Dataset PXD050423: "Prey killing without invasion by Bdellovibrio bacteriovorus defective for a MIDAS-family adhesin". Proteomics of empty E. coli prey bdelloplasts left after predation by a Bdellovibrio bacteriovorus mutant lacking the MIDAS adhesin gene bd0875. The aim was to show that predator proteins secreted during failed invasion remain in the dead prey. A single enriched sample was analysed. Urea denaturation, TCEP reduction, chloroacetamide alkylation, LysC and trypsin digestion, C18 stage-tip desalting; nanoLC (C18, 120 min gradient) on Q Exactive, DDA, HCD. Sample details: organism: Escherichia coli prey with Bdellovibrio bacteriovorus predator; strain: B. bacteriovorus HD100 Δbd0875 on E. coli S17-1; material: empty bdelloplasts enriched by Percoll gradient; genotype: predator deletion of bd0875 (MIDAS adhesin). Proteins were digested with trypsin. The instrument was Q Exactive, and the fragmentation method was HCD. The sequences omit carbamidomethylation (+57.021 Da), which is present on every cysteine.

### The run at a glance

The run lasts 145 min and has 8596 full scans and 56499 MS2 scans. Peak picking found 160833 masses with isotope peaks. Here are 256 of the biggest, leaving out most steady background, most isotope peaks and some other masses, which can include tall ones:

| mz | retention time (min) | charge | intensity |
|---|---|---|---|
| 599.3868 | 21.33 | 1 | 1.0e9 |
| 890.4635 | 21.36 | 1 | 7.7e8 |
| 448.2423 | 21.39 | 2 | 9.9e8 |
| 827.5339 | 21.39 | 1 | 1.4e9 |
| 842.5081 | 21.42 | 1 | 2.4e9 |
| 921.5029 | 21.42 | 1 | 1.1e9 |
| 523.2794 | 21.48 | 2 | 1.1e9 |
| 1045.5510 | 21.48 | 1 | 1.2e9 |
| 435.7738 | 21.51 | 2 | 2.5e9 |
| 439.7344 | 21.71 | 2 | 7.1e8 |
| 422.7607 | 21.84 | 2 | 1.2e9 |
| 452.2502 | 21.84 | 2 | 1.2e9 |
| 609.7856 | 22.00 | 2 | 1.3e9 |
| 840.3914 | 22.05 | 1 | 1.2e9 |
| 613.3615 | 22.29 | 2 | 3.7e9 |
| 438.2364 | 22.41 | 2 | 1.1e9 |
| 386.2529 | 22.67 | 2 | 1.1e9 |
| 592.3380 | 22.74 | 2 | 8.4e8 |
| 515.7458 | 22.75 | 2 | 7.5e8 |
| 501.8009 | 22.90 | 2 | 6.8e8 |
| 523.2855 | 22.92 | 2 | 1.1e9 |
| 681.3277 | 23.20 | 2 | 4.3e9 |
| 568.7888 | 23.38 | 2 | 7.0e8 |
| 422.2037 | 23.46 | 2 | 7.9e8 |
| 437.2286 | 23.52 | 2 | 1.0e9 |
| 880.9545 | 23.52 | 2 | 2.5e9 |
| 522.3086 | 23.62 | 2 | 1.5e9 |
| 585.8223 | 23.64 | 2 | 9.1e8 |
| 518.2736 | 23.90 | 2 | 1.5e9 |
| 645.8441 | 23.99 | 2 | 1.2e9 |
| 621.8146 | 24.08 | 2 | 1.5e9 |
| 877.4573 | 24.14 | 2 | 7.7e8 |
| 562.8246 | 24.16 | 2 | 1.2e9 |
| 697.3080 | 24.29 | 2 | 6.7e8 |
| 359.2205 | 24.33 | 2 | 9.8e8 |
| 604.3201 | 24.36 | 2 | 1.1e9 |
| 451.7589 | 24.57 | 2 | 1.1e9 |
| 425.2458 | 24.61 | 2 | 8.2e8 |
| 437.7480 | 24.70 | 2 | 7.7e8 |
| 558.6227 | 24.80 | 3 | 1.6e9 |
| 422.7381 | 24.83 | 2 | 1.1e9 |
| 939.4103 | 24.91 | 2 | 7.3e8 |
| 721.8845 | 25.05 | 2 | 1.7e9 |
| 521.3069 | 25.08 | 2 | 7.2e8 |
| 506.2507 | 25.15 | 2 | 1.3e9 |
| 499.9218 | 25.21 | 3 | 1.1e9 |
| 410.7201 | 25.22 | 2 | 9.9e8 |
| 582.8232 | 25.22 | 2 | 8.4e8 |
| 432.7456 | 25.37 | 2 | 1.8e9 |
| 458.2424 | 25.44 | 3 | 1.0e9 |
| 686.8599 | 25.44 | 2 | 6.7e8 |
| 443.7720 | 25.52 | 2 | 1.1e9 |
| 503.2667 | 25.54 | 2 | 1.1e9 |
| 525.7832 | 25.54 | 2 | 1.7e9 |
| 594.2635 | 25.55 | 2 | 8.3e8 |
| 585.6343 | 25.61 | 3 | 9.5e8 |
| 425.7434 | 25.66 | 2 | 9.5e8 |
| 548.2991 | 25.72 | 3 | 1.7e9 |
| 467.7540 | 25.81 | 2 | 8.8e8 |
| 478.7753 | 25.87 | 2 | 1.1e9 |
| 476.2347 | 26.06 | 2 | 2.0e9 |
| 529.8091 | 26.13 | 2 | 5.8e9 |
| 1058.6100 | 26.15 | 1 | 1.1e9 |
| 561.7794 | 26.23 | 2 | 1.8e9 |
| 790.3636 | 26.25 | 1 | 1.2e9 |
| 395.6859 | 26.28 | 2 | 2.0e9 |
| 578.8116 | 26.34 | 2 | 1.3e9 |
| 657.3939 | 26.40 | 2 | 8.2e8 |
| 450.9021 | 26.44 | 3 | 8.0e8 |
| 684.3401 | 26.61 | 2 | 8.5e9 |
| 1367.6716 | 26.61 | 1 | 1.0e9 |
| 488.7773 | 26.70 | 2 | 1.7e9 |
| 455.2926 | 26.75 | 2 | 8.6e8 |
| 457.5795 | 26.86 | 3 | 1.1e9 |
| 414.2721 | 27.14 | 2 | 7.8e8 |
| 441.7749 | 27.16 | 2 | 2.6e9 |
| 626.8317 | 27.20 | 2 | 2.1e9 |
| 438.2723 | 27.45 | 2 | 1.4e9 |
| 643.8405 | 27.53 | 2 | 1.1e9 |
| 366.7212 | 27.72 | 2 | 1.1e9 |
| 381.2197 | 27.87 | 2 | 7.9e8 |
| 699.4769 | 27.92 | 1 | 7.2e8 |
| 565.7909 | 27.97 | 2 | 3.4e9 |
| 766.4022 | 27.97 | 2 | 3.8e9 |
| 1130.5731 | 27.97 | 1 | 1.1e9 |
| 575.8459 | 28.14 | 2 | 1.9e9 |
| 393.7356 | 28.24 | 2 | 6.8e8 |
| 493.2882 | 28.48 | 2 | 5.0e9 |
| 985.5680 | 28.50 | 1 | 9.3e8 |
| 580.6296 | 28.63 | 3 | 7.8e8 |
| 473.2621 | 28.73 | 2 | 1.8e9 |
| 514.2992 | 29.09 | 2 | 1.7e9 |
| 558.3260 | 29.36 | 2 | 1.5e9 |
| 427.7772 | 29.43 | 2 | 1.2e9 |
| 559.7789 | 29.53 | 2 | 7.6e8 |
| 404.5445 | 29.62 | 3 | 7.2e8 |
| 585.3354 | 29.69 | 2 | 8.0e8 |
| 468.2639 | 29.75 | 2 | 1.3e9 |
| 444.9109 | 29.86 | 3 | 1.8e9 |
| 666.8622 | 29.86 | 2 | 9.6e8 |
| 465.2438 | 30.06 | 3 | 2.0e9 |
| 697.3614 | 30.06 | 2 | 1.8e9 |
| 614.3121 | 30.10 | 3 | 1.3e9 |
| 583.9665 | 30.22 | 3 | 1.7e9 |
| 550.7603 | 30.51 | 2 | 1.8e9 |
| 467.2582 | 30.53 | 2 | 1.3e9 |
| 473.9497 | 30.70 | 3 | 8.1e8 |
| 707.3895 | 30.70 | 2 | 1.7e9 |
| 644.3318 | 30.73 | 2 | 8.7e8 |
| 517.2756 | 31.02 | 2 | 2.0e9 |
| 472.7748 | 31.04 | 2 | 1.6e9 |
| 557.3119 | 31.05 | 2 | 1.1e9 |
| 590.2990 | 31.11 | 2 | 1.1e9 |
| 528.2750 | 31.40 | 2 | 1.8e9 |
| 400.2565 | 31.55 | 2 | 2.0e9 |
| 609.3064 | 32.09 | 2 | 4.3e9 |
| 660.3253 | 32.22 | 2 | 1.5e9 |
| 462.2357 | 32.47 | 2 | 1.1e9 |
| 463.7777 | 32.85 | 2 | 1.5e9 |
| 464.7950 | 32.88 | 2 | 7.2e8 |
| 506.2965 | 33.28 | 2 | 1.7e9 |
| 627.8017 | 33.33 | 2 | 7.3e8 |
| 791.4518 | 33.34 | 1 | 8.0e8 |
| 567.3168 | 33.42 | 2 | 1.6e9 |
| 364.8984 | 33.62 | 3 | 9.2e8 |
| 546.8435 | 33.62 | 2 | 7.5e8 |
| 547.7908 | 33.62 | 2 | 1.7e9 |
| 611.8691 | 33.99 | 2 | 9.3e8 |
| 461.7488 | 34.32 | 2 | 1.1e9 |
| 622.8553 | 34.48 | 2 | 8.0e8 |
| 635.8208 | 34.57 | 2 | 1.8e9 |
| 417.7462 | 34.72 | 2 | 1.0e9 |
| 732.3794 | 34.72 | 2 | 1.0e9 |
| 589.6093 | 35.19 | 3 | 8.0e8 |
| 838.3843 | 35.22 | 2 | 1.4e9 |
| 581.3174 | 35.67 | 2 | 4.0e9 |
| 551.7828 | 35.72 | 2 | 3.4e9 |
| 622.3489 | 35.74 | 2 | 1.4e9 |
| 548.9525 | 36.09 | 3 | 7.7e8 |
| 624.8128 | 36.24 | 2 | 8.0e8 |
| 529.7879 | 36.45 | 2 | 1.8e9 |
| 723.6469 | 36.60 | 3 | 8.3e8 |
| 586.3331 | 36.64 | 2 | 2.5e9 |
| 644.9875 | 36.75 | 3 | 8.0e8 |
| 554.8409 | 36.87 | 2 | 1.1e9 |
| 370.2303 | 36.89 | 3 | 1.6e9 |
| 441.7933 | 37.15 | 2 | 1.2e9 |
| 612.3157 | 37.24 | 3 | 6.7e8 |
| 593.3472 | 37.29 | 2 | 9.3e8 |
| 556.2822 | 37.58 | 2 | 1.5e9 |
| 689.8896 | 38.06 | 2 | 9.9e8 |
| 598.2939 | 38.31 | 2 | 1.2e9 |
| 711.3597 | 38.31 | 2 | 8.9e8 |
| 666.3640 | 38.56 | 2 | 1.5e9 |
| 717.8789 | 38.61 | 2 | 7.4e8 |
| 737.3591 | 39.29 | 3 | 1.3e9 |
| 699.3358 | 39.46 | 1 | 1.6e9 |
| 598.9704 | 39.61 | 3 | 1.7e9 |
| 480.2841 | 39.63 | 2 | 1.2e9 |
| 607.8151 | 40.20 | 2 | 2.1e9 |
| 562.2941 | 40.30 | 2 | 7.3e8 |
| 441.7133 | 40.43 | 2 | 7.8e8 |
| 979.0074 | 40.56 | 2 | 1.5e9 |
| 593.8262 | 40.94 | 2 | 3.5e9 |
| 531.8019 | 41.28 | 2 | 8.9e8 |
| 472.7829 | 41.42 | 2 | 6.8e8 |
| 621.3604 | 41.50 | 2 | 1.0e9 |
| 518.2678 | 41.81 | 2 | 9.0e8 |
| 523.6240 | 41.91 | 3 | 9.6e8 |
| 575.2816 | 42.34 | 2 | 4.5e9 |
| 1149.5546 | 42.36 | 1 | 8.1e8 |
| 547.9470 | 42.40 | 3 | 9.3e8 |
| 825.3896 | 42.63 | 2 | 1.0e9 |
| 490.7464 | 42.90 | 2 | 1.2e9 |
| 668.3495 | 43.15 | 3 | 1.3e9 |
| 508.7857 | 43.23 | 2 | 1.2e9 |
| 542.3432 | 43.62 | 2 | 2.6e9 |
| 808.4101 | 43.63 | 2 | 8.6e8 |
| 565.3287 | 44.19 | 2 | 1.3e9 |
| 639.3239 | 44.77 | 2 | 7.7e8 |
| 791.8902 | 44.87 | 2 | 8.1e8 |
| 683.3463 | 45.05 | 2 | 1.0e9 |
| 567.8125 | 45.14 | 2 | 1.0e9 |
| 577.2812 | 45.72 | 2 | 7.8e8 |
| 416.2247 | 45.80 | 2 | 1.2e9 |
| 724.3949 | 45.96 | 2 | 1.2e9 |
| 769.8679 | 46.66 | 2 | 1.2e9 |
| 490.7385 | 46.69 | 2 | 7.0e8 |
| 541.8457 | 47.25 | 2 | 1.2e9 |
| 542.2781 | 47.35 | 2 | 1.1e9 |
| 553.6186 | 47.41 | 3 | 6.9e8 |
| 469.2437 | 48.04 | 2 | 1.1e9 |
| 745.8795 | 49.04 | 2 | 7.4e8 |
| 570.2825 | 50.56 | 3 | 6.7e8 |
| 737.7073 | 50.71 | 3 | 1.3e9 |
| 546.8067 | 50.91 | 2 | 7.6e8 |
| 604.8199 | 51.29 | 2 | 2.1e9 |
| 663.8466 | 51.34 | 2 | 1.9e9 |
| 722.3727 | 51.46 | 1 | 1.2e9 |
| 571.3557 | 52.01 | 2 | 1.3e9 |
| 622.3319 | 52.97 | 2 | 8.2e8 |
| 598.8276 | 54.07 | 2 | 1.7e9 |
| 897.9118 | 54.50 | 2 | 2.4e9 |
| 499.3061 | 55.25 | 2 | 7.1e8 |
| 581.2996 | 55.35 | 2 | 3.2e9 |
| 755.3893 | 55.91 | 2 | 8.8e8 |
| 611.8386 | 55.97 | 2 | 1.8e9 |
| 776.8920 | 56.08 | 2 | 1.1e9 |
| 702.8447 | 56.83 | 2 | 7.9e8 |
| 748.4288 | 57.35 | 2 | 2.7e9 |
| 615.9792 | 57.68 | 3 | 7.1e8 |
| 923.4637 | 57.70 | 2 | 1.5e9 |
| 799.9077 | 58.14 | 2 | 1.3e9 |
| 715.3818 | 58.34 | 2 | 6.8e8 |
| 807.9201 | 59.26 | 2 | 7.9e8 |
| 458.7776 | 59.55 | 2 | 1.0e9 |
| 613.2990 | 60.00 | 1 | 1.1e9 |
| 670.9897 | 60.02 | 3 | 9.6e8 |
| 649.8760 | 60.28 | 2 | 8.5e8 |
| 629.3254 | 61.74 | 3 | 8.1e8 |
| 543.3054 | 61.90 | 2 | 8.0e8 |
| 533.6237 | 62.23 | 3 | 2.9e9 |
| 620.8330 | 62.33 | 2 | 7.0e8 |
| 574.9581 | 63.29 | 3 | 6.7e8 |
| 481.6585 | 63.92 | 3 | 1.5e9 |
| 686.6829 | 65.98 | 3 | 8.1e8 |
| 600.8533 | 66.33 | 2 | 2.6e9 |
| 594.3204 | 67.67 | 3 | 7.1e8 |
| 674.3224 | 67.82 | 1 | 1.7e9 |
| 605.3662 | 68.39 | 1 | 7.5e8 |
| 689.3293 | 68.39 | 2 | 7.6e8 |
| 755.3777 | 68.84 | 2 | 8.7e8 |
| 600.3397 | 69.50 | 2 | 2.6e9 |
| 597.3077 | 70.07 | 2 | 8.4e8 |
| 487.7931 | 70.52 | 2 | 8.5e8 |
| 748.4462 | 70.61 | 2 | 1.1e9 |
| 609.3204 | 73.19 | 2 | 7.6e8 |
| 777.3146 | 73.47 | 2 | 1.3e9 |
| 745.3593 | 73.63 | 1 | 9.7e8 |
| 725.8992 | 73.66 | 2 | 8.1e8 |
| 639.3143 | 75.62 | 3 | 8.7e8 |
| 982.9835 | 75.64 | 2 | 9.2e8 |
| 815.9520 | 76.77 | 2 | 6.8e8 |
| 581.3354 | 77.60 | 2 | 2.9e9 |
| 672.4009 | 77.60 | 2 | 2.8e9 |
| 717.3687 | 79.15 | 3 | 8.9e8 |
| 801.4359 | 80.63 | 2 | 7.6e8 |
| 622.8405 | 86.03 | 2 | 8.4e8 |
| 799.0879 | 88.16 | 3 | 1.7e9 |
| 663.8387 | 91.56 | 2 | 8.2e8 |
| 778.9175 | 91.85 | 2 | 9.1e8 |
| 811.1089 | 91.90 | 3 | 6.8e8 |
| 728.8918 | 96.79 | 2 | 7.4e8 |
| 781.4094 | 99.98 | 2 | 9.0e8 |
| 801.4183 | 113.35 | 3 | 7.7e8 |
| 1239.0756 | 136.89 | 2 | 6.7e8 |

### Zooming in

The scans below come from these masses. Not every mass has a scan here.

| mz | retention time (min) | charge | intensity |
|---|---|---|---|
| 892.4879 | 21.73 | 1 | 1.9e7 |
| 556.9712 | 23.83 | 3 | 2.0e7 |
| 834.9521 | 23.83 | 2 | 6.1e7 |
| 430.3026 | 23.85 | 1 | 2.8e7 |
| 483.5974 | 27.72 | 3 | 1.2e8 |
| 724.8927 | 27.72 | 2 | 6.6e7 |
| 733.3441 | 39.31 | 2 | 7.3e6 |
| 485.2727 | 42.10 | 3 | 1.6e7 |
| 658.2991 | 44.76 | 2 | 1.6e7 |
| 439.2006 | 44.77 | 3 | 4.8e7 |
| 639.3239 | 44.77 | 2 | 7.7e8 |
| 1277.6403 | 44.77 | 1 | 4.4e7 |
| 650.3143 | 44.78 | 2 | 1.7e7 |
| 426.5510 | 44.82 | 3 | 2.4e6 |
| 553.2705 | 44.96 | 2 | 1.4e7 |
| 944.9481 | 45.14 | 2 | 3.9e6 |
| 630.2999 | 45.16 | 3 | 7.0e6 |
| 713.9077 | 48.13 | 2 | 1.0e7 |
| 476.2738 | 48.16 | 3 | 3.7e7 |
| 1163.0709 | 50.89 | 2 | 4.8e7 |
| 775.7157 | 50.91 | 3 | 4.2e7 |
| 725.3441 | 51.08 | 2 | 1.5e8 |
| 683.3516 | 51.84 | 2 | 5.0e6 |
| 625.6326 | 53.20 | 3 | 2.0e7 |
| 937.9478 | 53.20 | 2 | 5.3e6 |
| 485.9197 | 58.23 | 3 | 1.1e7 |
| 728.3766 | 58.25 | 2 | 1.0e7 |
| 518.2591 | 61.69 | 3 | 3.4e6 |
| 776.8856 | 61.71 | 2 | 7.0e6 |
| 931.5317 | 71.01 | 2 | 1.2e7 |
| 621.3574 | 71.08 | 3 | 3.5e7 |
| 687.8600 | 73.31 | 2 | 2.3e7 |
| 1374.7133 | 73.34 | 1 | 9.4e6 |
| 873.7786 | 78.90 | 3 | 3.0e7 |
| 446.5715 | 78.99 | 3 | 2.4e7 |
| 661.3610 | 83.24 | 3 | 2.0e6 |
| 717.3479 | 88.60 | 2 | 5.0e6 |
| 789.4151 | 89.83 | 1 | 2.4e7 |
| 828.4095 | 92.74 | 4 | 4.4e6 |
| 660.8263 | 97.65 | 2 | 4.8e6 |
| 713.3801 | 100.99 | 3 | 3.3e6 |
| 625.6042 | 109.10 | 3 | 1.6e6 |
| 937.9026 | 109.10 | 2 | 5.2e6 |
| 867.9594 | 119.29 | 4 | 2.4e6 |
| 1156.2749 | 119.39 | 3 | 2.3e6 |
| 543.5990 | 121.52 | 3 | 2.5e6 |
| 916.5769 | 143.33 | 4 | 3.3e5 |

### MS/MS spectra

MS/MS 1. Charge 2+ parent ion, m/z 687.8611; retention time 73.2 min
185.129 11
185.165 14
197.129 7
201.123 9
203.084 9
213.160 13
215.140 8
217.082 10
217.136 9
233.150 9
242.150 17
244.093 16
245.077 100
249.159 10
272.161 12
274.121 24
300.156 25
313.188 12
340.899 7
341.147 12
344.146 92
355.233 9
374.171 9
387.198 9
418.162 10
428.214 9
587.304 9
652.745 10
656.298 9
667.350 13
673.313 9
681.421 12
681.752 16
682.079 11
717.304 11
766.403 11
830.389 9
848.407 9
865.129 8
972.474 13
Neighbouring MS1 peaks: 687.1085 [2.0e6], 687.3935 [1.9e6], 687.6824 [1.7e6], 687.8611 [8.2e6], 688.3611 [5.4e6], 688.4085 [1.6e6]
Fragment ions: 233.150: y2 +IT, 300.156: b3 +ADI, 717.304: b7, 830.389: b8 +I, 215.140: y2-H2O, 272.161: a3
Match: ADISSDQIAAIGIT - 90%

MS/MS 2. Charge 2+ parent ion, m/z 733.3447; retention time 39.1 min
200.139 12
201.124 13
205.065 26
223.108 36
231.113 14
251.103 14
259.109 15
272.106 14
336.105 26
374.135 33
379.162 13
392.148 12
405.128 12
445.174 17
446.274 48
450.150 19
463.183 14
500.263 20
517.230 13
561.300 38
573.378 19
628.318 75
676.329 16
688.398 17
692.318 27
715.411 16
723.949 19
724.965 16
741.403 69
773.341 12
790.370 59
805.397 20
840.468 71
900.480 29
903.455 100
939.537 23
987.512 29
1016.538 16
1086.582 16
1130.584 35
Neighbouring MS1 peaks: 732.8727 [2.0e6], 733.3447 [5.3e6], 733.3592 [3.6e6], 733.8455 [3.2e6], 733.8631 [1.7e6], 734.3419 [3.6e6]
Fragment ions: 446.274: y4, 561.300: y5 +D, 676.329: y6 +D, 903.455: y8 +IN, 1016.538: y9 +I, 1130.584: y10 +N, 205.065: b2 +M[Oxidation]G, 336.105: b3 +M, 450.150: b4 +N, 790.370: b7 +IIN, 500.263: y9-NH3++, 272.106: b3-CH4SO, 773.341: b7-NH3
Match: M[Oxidation]GMNIINDDITGR - 75% / MGM[Oxidation]NIINDDITGR - 20%

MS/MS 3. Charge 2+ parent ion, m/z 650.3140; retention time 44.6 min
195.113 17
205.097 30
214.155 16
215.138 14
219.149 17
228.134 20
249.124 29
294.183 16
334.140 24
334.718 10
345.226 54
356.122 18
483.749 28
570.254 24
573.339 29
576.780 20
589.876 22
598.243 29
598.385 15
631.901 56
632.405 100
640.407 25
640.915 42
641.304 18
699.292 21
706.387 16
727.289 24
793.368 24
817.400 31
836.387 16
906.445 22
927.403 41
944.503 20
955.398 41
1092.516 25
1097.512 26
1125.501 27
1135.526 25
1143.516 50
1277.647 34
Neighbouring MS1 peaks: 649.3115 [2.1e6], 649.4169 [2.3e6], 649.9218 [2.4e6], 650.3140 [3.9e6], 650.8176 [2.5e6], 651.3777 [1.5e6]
Fragment ions: 345.226: y3 +LGR, 573.339: y5 +VE, 944.503: y8 +IEE, 576.780: y10++ +GE[Cation:Na], 205.097: b2 +FG, 356.122: b3 +E[Cation:Na], 598.243: b5 +IE, 727.289: b6 +E, 955.398: b8 +VE, 1125.501: b10 +LG, 1135.526: y10-NH3, 570.254: a5, 699.292: a6, 927.403: a8, 1097.512: a10, 641.304: p-H2O++
Match: FGEIEEVELGR, carrying a sodium ion in place of a proton (+21.982 Da) at an undetermined site - 90%

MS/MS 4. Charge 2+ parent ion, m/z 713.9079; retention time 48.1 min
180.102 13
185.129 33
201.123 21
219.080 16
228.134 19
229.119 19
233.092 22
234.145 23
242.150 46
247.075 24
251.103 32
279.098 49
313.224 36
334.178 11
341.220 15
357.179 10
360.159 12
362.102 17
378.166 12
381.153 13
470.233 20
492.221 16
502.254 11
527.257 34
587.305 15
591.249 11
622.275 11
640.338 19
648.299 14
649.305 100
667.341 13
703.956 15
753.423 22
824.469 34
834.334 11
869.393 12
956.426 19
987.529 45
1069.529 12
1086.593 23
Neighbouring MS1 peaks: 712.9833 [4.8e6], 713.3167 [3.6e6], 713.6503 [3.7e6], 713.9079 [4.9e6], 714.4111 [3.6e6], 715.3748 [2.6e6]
Fragment ions: 470.233: y4, 527.257: y5 +G, 640.338: y6 +I, 753.423: y7 +L, 824.469: y8 +A, 987.529: y9 +Y, 1086.593: y10 +V, 185.129: b2 +LA, 242.150: b3 +G, 341.220: b4 +V, 313.224: a4, 228.134: int AGV, 334.178: int VYA, 381.153: int GHGE
Match: LAGVVYALIGHGEK - 99%

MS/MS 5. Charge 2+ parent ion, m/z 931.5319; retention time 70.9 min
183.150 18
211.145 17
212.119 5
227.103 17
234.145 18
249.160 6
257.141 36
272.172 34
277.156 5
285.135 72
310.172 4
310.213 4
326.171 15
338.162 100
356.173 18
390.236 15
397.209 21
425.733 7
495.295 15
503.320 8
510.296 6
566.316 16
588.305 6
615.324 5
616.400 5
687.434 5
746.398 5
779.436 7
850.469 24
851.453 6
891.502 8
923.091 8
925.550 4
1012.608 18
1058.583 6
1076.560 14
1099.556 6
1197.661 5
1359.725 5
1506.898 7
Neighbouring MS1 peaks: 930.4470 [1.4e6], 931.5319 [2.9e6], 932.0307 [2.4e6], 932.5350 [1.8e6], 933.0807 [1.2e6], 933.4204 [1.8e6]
Fragment ions: 234.145: y2 +SK, 390.236: y4 +GV, 503.320: y5 +L, 616.400: y6 +I, 687.434: y7 +A, 1012.608: y10 +PEV, 1197.661: y12 +NA, 1506.898: y15 +PIV, 285.135: b2 +HF, 356.173: b3 +A, 566.316: b5 +PI, 850.469: b8 +VNA, 1076.560: b10 +PE, 588.305: b11++ +V, 1359.725: b13 +AI, 338.162: b3-H2O, 615.324: b12-NH3++, 257.141: a2, 183.150: int PI-CO, 211.145: int PI, 227.103: int PE, 310.213: int PIV, 326.171: int PEV, 397.209: int APEV, 495.295: int PIVNA, 510.296: int PEVAI
Match: HFAPIVNAPEVAILGVSK - 99%

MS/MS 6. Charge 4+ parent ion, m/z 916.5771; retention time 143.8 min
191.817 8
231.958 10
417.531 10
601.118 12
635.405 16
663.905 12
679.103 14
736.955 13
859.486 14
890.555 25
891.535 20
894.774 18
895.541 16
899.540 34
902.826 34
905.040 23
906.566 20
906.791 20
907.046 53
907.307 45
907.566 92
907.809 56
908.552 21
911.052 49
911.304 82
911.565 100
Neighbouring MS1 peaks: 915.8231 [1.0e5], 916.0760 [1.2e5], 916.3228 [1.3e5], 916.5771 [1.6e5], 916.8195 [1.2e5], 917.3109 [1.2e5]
Fragment ions: none made
Match: not identified

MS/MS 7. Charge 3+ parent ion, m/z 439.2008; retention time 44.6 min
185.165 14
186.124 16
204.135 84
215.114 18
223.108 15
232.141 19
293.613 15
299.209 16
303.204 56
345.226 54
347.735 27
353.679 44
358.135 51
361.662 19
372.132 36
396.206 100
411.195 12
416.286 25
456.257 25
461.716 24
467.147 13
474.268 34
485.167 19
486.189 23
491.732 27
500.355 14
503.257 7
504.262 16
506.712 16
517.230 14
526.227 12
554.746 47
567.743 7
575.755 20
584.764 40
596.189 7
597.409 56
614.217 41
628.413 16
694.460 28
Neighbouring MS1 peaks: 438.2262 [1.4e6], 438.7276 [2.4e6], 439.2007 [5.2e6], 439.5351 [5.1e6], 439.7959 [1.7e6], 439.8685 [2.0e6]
Against scan 3, this peptide measures about 15.97 Da heavier. Recurring here: scan 3's y3. Shifted by that mass, divided by the ion's charge: that scan's b5 to 614.217, y10++ to 584.764.
Fragment ions: 232.141: y2 +GR, 345.226: y3 +L, 474.268: y4 +E, 584.764: y10++, 614.217: b5, 215.114: y2-NH3, 456.257: y4-H2O, 575.755: y10-H2O++, 467.147: int GE[Cation:Ca]IE
Match: FGEIEEVELGR plus a calcium ion in place of two protons (+37.947 Da), site not determined - 90%

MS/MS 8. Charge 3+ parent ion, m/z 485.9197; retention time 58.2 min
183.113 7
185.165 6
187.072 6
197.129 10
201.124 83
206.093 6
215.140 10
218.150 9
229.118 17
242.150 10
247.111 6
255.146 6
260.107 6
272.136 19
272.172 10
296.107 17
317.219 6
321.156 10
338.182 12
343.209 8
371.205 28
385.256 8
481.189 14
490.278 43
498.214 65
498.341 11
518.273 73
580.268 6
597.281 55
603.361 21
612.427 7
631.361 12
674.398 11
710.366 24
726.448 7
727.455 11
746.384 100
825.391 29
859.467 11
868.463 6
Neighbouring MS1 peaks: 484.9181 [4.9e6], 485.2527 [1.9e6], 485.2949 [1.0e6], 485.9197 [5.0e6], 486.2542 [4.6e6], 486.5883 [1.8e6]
Fragment ions: 338.182: y2 +YR, 498.214: y3 +C, 597.281: y4 +V, 710.366: y5 +L, 825.391: y6 +D, 272.136: b2 +RD, 371.205: b3 +V, 518.273: b4 +F, 631.361: b5 +I, 746.384: b6 +D, 859.467: b7 +L, 321.156: y2-NH3, 481.189: y3-NH3, 343.209: a3, 490.278: a4, 603.361: a5, 201.124: int ID-CO, 229.118: int ID, 260.107: int VC
Match: RDVFIDLVCYR - 99%

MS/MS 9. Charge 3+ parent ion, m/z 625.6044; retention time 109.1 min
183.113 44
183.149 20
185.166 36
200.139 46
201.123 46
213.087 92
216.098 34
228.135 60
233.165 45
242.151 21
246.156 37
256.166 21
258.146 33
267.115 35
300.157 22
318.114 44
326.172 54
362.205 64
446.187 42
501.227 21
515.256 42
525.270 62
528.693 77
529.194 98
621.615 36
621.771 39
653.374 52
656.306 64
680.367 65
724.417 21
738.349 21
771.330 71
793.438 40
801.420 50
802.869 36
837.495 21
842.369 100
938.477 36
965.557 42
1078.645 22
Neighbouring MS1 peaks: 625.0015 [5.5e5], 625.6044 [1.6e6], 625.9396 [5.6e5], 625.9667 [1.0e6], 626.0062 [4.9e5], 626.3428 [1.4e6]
Fragment ions: 362.205: y3 +SQK, 525.270: y4 +Y, 656.306: y5 +M, 771.330: y6 +D, 842.369: y7 +A, 446.187: b4, 258.146: y2-NH3, 318.114: int MAD, 326.172: int PDL
Match: GMWAMPDLMADMYSQK - 90%

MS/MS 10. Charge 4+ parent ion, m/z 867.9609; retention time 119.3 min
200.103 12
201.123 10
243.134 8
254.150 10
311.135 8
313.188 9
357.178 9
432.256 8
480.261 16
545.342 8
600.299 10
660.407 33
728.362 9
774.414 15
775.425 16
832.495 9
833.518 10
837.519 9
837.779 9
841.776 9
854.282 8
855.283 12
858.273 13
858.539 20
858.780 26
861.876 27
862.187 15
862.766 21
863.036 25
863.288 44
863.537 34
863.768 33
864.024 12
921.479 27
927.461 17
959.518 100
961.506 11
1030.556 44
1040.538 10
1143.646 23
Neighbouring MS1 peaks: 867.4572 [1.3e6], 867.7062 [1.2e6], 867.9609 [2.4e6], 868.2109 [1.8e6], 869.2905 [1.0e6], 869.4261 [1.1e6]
Fragment ions: 660.407: y6, 775.425: y7 +D, 959.518: y9 +PS, 480.261: y9++, 1030.556: y10 +A, 1143.646: y11 +I, 600.299: b6, 728.362: b7 +Q, 927.461: b9 +AQ, 1040.538: b10 +L, 254.150: b3-H2O, 313.188: int AQL, 357.178: int ELN
Match: ASLEQAQAQLAQAELNLQDSTLIAPSDGTLLTR with an M+2 precursor - 85% / other - 15%

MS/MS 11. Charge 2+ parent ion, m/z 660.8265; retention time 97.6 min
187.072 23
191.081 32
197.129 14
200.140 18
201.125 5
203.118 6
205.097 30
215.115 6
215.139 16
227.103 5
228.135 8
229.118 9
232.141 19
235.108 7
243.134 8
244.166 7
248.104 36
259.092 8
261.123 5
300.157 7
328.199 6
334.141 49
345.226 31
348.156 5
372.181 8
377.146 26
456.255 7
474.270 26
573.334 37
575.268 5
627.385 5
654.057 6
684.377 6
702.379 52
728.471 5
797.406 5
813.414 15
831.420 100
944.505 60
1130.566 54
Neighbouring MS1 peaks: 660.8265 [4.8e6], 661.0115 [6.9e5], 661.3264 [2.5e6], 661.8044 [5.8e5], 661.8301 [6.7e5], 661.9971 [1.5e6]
Relative to scan 7, this peptide measures about 5.06 Da heavier. Recurring here: scan 7's y2, y3 and y4.
Fragment ions: 232.141: y2 +GR, 345.226: y3 +L, 474.270: y4 +E, 573.334: y5 +V, 702.379: y6 +E, 831.420: y7 +E, 944.505: y8 +I, 1130.566: y10 +GE, 191.081: b1 +[Carbamyl]-F, 248.104: b2 +G, 377.146: b3 +E, 215.115: y2-NH3, 328.199: y3-NH3, 456.255: y4-H2O, 684.377: y6-H2O, 813.414: y7-H2O, 187.072: int GE, 201.125: int EV-CO, 215.139: int EI-CO, 229.118: int EV, 243.134: int EI, 259.092: int EE, 300.157: int GEI
Match: [Carbamyl]-FGEIEEVELGR - 90%

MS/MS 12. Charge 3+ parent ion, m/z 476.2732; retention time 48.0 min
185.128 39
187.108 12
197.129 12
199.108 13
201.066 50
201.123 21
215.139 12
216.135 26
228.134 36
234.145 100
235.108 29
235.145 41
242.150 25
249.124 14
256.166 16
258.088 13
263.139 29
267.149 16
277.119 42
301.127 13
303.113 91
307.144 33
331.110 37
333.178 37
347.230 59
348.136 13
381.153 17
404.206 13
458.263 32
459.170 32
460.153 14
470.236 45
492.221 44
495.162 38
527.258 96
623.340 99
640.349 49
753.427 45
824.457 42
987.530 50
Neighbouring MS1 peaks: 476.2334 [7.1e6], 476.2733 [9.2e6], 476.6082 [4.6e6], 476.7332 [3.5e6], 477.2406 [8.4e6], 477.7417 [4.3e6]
Same neutral mass as scan 4, at another charge and at about the same time. Shared peaks include scan 4's b2, b3, y4, y5, y6, y7, y8 and y9.
Fragment ions: 333.178: y3 +GEK, 470.236: y4 +H, 527.258: y5 +G, 640.349: y6 +I, 753.427: y7 +L, 824.457: y8 +A, 987.530: y9 +Y, 185.128: b2 +LA, 242.150: b3 +G, 228.134: int AGV, 256.166: int GVV, 381.153: int GHGE
Match: LAGVVYALIGHGEK - 99%

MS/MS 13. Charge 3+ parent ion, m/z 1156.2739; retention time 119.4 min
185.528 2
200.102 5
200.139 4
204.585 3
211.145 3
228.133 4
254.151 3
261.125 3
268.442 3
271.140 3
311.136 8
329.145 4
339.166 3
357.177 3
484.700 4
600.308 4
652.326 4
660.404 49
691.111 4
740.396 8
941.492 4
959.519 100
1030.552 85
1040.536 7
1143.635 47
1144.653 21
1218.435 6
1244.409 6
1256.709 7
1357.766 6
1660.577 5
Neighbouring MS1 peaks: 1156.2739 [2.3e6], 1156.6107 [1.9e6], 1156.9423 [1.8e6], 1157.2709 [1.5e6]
Fragment ions: 660.404: y6, 959.519: y9 +PSD, 1030.552: y10 +A, 1143.635: y11 +I, 1256.709: y12 +L, 1357.766: y13 +T, 1040.536: b10, 254.151: b3-H2O, 200.102: int QA, 200.139: int LN-CO, 228.133: int LN, 271.140: int AQA, 311.136: int EQA-H2O, 329.145: int EQA, 339.166: int ELN-H2O, 357.177: int ELN
Match: ASLEQAQAQLAQAELNLQDSTLIAPSDGTLLTR - 90%

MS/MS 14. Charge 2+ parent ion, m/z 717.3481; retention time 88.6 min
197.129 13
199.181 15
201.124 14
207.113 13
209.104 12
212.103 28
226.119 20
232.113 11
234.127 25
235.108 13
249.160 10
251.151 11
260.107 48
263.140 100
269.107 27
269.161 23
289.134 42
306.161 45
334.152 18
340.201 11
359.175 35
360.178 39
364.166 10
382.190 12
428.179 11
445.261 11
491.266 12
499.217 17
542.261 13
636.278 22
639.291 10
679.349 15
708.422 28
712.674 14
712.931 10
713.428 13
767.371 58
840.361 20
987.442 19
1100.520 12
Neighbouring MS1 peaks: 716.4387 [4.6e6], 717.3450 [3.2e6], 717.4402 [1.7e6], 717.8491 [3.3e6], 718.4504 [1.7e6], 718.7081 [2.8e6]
Fragment ions: 269.161: y2 +HL, 340.201: y3 +A, 542.261: y5 +SD, 767.371: y7 +PQ, 1100.520: y10 +FSV, 334.152: b2 +WF, 251.151: y2-H2O, 306.161: a2, 428.179: int PQSD, 499.217: int PQSDA, 636.278: int PQSDAH
Match: WFFSVPQSDAHL - 70% / other - 30%

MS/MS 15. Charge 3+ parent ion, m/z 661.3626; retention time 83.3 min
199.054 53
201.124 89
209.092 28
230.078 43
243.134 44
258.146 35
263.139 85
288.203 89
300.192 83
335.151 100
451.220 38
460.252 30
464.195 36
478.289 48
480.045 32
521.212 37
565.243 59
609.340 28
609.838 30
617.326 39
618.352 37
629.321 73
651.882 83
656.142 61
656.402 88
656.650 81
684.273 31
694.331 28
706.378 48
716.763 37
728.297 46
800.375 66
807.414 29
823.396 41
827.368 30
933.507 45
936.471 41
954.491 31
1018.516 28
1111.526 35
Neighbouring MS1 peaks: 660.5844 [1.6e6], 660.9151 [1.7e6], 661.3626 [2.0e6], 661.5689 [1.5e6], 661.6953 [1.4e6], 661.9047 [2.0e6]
Fragment ions: 288.203: y2 +IR, 460.252: y4 +GD, 823.396: y7 +TFD, 936.471: y8 +L, 478.289: b4, 706.378: b6 +PM, 933.507: b8 +IN
Match: RHALPMINILTFDGDIR - 90%

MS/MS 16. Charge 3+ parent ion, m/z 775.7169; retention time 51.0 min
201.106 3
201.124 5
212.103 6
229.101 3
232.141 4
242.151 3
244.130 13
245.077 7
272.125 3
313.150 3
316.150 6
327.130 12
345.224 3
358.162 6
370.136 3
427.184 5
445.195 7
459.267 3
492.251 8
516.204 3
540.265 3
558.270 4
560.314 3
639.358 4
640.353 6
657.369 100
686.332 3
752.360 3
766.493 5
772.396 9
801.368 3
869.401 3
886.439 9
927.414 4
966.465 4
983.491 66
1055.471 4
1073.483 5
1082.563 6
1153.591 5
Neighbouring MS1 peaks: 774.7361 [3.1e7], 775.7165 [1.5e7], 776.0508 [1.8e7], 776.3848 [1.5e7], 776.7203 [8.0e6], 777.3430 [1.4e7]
Fragment ions: 232.141: y2 +GR, 345.224: y3 +L, 459.267: y4 +N, 560.314: y5 +T, 657.369: y6 +P, 772.396: y7 +D, 886.439: y8 +N, 983.491: y9 +P, 492.251: y9++, 1082.563: y10 +V, 1153.591: y11 +A, 201.124: b2 +SL, 316.150: b3 +D, 445.195: b4 +E, 558.270: b5 +L, 686.332: b6 +Q, 801.368: b7 +D, 1073.483: b10 +GSQ, 639.358: y6-H2O, 869.401: y8-NH3, 966.465: y9-NH3, 427.184: b4-H2O, 540.265: b5-H2O, 927.414: b9-H2O, 1055.471: b10-H2O, 212.103: int PN, 242.151: int LQ, 245.077: int DE, 313.150: int PTN, 327.130: int PND, 358.162: int LDE
Match: SLDELQDGSQVAVPNDPTNLGR - 99%

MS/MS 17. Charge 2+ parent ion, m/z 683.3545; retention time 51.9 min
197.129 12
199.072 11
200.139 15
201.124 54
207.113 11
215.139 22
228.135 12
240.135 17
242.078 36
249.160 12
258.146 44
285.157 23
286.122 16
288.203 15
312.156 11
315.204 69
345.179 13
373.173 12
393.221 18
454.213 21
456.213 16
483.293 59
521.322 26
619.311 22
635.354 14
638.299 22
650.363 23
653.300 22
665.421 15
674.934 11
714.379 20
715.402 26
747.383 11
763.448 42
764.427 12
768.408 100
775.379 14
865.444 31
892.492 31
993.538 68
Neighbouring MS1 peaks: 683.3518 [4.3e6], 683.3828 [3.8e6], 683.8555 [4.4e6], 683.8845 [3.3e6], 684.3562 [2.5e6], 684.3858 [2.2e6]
Fragment ions: 521.322: y4, 650.363: y5 +E, 763.448: y6 +L, 892.492: y7 +E, 993.538: y8 +T, 373.173: b3 +[Carbamyl]-TDI, 242.078: b2-H2O, 456.213: b4-H2O, 345.179: a3
Match: [Carbamyl]-TDITELEAFRK - 85% / other - 15%

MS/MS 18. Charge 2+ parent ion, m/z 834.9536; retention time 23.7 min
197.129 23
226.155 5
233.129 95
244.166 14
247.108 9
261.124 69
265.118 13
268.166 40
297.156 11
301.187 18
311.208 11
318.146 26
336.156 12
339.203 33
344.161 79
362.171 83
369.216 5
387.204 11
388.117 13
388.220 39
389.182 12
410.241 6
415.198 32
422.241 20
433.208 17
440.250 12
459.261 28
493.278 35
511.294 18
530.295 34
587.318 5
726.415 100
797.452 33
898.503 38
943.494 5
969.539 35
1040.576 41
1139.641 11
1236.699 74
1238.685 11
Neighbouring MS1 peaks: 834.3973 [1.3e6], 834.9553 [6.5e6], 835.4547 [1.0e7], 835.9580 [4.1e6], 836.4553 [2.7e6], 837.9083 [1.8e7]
Fragment ions: 244.166: y2 +PK, 301.187: y3 +G, 388.220: y4 +S, 459.261: y5 +A, 530.295: y6 +A, 726.415: y8 +PV, 797.452: y9 +A, 898.503: y10 +T, 969.539: y11 +A, 1040.576: y12 +A, 1139.641: y13 +V, 1236.699: y14 +P, 261.124: b2 +PY, 362.171: b3 +T, 433.208: b4 +A, 943.494: b10, 226.155: y2-H2O, 344.161: b3-H2O, 415.198: b4-H2O, 233.129: a2, 197.129: int PV, 247.108: int YT-H2O, 265.118: int YT, 268.166: int APV, 318.146: int YTA-H2O, 336.156: int YTA, 339.203: int APVA, 369.216: int TAPV, 440.250: int PVAAT
Match: PYTAPVAATAPVAASGPK - 99%

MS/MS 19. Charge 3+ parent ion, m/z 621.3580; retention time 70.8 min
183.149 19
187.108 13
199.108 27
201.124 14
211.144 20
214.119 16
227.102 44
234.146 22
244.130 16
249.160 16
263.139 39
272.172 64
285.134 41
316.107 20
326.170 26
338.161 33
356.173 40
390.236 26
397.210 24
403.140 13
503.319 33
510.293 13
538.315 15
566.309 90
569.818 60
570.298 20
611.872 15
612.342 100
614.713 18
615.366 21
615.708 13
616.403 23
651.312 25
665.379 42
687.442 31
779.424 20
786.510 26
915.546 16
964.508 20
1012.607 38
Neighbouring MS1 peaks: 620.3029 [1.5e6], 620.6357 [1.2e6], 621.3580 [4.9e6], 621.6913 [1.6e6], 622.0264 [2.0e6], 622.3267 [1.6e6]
Same neutral mass as scan 5, in a different charge state and at about the same time. Recurring here: that scan's b3, b5, y2, y4, y5, y6, y7 and y10.
Fragment ions: 234.146: y2 +SK, 390.236: y4 +GV, 503.319: y5 +L, 616.403: y6 +I, 687.442: y7 +A, 786.510: y8 +V, 915.546: y9 +E, 1012.607: y10 +P, 285.134: b2 +HF, 356.173: b3 +A, 566.309: b5 +PI, 665.379: b6 +V, 779.424: b7 +N, 187.108: y4-NH3++, 338.161: b3-H2O, 538.315: a5, 183.149: int PI-CO, 199.108: int PE-CO, 211.144: int PI, 214.119: int VN, 227.102: int PE, 244.130: int GVS, 326.170: int PEV, 397.210: int APEV, 510.293: int PEVAI
Match: HFAPIVNAPEVAILGVSK - 99%

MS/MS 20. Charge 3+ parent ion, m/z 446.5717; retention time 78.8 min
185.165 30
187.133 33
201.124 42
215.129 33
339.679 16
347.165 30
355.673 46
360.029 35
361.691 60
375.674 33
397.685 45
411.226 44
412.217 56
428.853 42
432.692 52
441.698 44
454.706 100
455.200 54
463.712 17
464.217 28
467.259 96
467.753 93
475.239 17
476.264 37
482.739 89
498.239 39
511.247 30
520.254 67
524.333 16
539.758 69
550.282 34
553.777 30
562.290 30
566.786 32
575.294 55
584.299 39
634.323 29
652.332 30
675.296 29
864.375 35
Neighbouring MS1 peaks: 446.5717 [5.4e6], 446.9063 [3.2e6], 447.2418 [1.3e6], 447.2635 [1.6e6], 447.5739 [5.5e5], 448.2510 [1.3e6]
Fragment ions: 476.264: y8++, 584.299: y10++ +TD, 467.259: y8-H2O++, 467.753: y8-NH3++, 575.294: y10-H2O++
Match: GITDILVVDNLK with a calcium ion in place of two protons (+37.947 Da); the site is not settled - 25% / LGGGDPDANPRLR - 5% / other - 70%

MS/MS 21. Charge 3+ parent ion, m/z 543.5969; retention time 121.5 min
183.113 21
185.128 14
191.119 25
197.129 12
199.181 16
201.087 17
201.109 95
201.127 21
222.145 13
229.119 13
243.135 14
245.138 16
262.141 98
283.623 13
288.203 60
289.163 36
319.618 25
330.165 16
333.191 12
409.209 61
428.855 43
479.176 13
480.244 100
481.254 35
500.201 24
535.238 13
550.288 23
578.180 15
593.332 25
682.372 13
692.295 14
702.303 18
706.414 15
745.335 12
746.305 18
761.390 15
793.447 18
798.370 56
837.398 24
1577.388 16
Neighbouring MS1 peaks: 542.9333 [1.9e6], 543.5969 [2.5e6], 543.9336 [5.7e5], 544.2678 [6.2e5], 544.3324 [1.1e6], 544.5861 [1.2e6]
Fragment ions: none made
Match: no confident match

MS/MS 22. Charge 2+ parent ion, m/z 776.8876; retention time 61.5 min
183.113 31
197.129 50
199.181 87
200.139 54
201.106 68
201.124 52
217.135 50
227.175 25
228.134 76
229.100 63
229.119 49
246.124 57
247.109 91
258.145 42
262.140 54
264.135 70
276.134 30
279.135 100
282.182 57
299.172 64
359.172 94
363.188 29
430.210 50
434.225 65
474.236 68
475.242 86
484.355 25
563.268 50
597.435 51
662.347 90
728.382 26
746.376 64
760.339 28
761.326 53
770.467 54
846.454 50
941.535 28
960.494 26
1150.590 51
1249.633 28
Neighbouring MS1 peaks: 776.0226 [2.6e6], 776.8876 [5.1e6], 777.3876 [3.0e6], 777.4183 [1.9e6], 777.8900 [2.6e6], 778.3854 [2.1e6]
Fragment ions: 262.140: y2 +DK, 363.188: y3 +T, 434.225: y4 +A, 563.268: y5 +E, 846.454: y8 +AIV, 960.494: y9 +N, 760.339: b7-H2O, 761.326: b7-NH3, 264.135: a2, 299.172: int NAI, 359.172: int PFN, 430.210: int PFNA
Match: QYGPFNAIVEATDK - 99%

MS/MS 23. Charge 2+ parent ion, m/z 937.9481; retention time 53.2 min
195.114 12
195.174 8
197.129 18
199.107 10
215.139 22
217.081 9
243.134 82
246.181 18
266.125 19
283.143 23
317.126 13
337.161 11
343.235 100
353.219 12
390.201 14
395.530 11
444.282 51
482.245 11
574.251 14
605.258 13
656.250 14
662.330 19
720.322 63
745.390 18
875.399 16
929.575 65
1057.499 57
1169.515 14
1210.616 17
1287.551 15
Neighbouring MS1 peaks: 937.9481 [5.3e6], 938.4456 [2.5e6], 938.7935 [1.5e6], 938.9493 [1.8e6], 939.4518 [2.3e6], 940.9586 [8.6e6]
Fragment ions: 246.181: y2 +VK, 343.235: y3 +P, 444.282: y4 +T, 1057.499: y9, 243.134: b2 +LE, 390.201: b3 +F, 875.399: b7, 1169.515: b9 +MY, 215.139: a2, 197.129: int PV, 199.107: int TP, 217.081: int DT, 266.125: int HQ, 317.126: int QGM
Match: LEFYHQGMYFDTPVK - 99%

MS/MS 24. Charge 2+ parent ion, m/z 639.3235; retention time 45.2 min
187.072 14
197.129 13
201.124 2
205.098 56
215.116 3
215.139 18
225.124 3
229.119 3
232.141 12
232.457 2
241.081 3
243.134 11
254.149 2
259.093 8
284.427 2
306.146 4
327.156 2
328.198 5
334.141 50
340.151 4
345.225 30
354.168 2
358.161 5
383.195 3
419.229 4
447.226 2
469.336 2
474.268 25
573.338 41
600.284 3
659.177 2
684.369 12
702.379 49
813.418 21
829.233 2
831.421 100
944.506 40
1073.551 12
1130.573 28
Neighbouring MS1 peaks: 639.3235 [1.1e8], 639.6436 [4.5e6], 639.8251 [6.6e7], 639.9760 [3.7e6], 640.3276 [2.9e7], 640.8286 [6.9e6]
Relative to scan 3, this peptide measures about 21.98 Da lighter. The peaks in common include scan 3's b2, y3, y5 and y8. Shifted by that mass: scan 3's b3 to 334.141.
Fragment ions: 232.141: y2 +GR, 345.225: y3 +L, 474.268: y4 +E, 573.338: y5 +V, 702.379: y6 +E, 831.421: y7 +E, 944.506: y8 +I, 1073.551: y9 +E, 1130.573: y10 +G, 205.098: b2 +FG, 334.141: b3 +E, 447.226: b4 +I, 215.116: y2-NH3, 328.198: y3-NH3, 684.369: y6-H2O, 813.418: y7-H2O, 306.146: a3, 419.229: a4, 187.072: int GE, 201.124: int EV-CO, 215.139: int EI-CO, 225.124: int EI-H2O, 229.119: int EV, 241.081: int EE-H2O, 243.134: int EI, 259.093: int EE, 340.151: int EEV-H2O, 358.161: int EEV
Match: FGEIEEVELGR - 99%

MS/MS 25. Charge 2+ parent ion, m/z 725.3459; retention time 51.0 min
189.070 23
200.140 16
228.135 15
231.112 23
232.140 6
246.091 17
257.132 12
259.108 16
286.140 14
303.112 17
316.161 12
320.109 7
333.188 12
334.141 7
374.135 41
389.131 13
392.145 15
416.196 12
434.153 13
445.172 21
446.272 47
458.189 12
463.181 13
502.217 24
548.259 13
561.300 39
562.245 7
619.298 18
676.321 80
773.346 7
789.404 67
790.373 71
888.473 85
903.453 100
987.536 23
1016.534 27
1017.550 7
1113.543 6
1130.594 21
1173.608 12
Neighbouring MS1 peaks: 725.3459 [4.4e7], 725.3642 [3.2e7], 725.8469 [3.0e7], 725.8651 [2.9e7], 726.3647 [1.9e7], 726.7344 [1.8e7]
Fragment ions: 232.140: y2 +GR, 333.188: y3 +T, 446.272: y4 +I, 561.300: y5 +D, 676.321: y6 +D, 790.373: y7 +N, 903.453: y8 +I, 1016.534: y9 +I, 1130.594: y10 +N, 189.070: b2 +MG, 320.109: b3 +M, 434.153: b4 +N, 316.161: y3-NH3, 773.346: y7-NH3, 1113.543: y10-NH3, 200.140: int NI-CO, 228.135: int NI, 246.091: int MN, 303.112: int GMN, 416.196: int GMNI, 458.189: int INDD
Match: MGMNIINDDITGR - 99%

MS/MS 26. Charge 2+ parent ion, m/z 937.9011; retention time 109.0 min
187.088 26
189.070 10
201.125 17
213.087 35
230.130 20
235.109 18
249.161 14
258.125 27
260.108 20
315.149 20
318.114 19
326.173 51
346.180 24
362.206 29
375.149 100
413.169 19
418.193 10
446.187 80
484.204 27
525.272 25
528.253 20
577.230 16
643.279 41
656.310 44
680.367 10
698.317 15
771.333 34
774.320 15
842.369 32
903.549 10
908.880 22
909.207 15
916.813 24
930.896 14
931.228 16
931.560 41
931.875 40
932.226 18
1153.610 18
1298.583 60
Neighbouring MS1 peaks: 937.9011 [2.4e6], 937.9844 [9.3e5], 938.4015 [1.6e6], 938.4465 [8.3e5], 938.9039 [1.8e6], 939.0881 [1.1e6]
The same neutral mass as scan 9, at another charge and at about the same time. Shared peaks include that scan's b4, y3, y4, y5, y6 and y7.
Fragment ions: 362.206: y3 +SQK, 525.272: y4 +Y, 656.310: y5 +M, 771.333: y6 +D, 842.369: y7 +A, 1298.583: y11, 189.070: b2 +GM, 375.149: b3 +W, 446.187: b4 +A, 577.230: b5 +M, 418.193: a4, 318.114: int MAD, 326.173: int PDL, 528.253: int PDLMA, 643.279: int PDLMAD
Match: GMWAMPDLMADMYSQK - 99%

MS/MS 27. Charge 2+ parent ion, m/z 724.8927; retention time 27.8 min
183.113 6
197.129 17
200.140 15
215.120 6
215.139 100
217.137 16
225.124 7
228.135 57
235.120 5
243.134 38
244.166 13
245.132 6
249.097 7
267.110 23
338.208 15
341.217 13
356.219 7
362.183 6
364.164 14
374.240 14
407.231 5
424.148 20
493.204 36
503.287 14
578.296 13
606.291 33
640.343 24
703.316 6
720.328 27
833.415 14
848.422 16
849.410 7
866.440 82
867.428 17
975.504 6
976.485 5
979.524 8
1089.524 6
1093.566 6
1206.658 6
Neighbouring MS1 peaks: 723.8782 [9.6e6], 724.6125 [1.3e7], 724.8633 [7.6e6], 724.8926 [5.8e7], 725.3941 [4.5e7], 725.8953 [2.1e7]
Fragment ions: 374.240: y3 +LNK, 503.287: y4 +E, 640.343: y5 +H, 866.440: y7 +PE, 979.524: y8 +L, 1093.566: y9 +N, 1206.658: y10 +L, 243.134: b2 +EI, 356.219: b3 +L, 848.422: y7-H2O, 849.410: y7-NH3, 225.124: b2-H2O, 338.208: b3-H2O, 215.139: a2, 200.140: int LN-CO, 228.135: int LN, 249.097: int EH-H2O, 267.110: int EH, 341.217: int ILN, 364.164: int PEH, 493.204: int PEHE, 606.291: int PEHEL, 720.328: int PEHELN
Match: EILNLPEHELNK - 99%

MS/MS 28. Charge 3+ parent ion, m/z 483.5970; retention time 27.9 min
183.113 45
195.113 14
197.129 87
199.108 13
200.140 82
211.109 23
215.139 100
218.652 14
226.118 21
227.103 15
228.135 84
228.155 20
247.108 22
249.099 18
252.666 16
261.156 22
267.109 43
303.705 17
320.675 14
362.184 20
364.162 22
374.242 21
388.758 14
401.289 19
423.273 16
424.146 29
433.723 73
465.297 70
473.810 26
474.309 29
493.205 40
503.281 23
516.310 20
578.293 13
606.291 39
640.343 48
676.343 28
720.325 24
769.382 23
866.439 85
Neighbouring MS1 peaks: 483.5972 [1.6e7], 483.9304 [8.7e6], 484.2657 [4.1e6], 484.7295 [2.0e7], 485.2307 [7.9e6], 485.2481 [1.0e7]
Same neutral mass as scan 27, in a different charge state and at about the same time. Recurring here: scan 27's y3, y4, y5 and y7.
Fragment ions: 261.156: y2 +NK, 374.242: y3 +L, 503.281: y4 +E, 640.343: y5 +H, 320.675: y5++, 769.382: y6 +E, 866.439: y7 +P, 433.723: y7++, 215.139: a2, 364.162: int PEH, 493.205: int PEHE, 606.291: int PEHEL
Match: EILNLPEHELNK - 99%

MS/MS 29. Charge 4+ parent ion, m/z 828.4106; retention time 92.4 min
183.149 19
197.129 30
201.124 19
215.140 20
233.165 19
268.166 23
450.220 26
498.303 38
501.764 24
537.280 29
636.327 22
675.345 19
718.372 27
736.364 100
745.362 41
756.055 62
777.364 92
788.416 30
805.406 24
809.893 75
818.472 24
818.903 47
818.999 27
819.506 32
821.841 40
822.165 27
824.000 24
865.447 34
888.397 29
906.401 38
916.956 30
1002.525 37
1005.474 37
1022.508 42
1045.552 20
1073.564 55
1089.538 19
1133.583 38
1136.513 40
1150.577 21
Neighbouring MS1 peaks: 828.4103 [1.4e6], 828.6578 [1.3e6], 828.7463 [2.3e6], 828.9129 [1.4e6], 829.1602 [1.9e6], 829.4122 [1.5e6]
Fragment ions: 450.220: y4, 777.364: y7 +PTE, 906.401: y8 +E, 1005.474: y9 +V, 1136.513: y10 +M, 498.303: b4, 865.447: b7 +YGF, 1002.525: b8 +H, 501.764: b8++, 1073.564: b9 +A, 537.280: b9++, 636.327: b11++ +PT, 745.362: b13++ +MS, 818.903: b14++ +F, 916.956: b16++ +PV, 888.397: y8-H2O, 736.364: b13-H2O++, 809.893: b14-H2O++, 1022.508: b19-H2O++, 1045.552: a9, 197.129: int PV, 215.140: int TL, 268.166: int PVA
Match: RLIDYGFHAPTMSFPVAGTLMVEPTESESK - 90%

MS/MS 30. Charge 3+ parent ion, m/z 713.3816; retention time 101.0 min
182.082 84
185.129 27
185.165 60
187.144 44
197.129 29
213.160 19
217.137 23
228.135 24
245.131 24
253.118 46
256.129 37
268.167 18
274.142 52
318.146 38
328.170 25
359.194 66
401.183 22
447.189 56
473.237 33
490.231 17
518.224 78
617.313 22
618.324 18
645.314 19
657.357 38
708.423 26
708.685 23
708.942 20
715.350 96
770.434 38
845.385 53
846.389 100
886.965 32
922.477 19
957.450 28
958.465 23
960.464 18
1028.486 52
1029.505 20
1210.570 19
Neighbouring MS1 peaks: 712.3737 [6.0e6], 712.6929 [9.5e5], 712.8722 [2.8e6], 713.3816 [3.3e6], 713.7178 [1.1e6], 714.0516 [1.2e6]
Fragment ions: 359.194: y3 +PDK, 473.237: y4 +N, 657.357: y6 +AI, 770.434: y7 +L, 957.450: b8, 1028.486: b9 +A
Match: KPMLWDADALNLLAINPDK - 90%

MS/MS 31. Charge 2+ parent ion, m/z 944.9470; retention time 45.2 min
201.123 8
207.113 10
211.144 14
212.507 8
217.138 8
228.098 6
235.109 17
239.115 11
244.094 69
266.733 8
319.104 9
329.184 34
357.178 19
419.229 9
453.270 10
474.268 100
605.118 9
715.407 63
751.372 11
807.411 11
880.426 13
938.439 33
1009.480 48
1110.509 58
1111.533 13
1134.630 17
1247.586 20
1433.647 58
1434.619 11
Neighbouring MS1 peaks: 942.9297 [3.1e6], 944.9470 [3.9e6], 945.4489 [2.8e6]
Fragment ions: 474.268: y4, 807.411: y7 +FAD, 938.439: y8 +M, 1009.480: y9 +A, 1247.586: y11 +HT, 1433.647: y13 +GE, 244.094: b3 +AGD, 357.178: b4 +I, 880.426: b9, 329.184: a4, 239.115: int HT
Match: AGDIVGEHTAMFADIGER - 99%

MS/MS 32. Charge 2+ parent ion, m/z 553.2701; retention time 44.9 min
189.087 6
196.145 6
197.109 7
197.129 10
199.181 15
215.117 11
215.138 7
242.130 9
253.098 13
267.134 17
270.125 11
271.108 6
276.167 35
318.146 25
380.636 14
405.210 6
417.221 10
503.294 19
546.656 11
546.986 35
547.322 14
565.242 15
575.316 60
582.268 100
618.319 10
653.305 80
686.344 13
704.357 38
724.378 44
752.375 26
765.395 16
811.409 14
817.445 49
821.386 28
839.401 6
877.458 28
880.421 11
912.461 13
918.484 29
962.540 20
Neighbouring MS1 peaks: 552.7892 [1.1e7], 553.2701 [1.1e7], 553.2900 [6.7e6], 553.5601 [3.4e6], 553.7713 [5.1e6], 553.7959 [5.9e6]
Fragment ions: 267.134: y2 +TF, 582.268: b4, 653.305: b5 +A, 752.375: b6 +V, 839.401: b7 +S, 565.242: b4-NH3, 724.378: a6, 811.409: a7
Match: RFYDAVSTF - 98%

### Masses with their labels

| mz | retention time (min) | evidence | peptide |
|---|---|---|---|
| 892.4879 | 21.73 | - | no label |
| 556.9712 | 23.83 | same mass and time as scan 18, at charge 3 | PYTAPVAATAPVAASGPK |
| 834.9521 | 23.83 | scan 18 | PYTAPVAATAPVAASGPK |
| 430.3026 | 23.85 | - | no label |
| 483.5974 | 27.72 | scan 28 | EILNLPEHELNK |
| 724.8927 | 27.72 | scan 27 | EILNLPEHELNK |
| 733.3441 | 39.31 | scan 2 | M[Oxidation]GMNIINDDITGR (site uncertain) |
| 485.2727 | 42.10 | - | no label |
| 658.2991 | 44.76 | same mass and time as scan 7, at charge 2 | FGEIEEVELGR plus a calcium ion in place of two protons (+37.947 Da), site not determined |
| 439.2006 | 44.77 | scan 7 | FGEIEEVELGR and a calcium ion in place of two protons (+37.947 Da), position not fixed by the fragments |
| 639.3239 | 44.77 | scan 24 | FGEIEEVELGR |
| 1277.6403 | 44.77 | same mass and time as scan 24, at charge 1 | FGEIEEVELGR |
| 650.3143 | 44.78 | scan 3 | FGEIEEVELGR + a sodium ion in place of a proton (+21.982 Da) (site open) |
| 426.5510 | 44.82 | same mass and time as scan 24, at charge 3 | FGEIEEVELGR |
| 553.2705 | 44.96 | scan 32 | RFYDAVSTF |
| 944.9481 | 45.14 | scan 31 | AGDIVGEHTAMFADIGER |
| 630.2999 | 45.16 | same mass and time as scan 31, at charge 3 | AGDIVGEHTAMFADIGER |
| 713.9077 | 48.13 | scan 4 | LAGVVYALIGHGEK |
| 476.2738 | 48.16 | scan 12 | LAGVVYALIGHGEK |
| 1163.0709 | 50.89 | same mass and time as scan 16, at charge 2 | SLDELQDGSQVAVPNDPTNLGR |
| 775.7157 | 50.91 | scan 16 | SLDELQDGSQVAVPNDPTNLGR |
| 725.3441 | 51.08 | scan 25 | MGMNIINDDITGR |
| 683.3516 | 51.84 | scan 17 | [Carbamyl]-TDITELEAFRK |
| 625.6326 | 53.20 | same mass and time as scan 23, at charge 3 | LEFYHQGMYFDTPVK |
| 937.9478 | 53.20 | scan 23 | LEFYHQGMYFDTPVK |
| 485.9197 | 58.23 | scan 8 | RDVFIDLVCYR |
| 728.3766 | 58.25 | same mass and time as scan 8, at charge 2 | RDVFIDLVCYR |
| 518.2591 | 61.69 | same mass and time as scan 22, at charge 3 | QYGPFNAIVEATDK |
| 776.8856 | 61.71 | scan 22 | QYGPFNAIVEATDK |
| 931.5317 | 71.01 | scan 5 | HFAPIVNAPEVAILGVSK |
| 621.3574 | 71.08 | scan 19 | HFAPIVNAPEVAILGVSK |
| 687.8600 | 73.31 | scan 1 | ADISSDQIAAIGIT |
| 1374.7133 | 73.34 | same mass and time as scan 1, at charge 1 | ADISSDQIAAIGIT |
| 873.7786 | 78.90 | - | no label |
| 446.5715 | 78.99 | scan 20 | GITDILVVDNLK plus a calcium ion in place of two protons (+37.947 Da), site not determined (only a guess) |
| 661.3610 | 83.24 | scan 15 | RHALPMINILTFDGDIR |
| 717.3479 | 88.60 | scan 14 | WFFSVPQSDAHL (uncertain) |
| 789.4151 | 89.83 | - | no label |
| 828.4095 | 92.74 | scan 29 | RLIDYGFHAPTMSFPVAGTLMVEPTESESK |
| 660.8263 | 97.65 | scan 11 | [Carbamyl]-FGEIEEVELGR |
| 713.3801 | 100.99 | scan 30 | KPMLWDADALNLLAINPDK |
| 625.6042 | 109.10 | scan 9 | GMWAMPDLMADMYSQK |
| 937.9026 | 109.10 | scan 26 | GMWAMPDLMADMYSQK |
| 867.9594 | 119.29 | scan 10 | ASLEQAQAQLAQAELNLQDSTLIAPSDGTLLTR with an M+2 precursor |
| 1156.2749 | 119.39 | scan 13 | ASLEQAQAQLAQAELNLQDSTLIAPSDGTLLTR |
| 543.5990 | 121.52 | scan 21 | no label |
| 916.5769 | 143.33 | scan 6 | no label |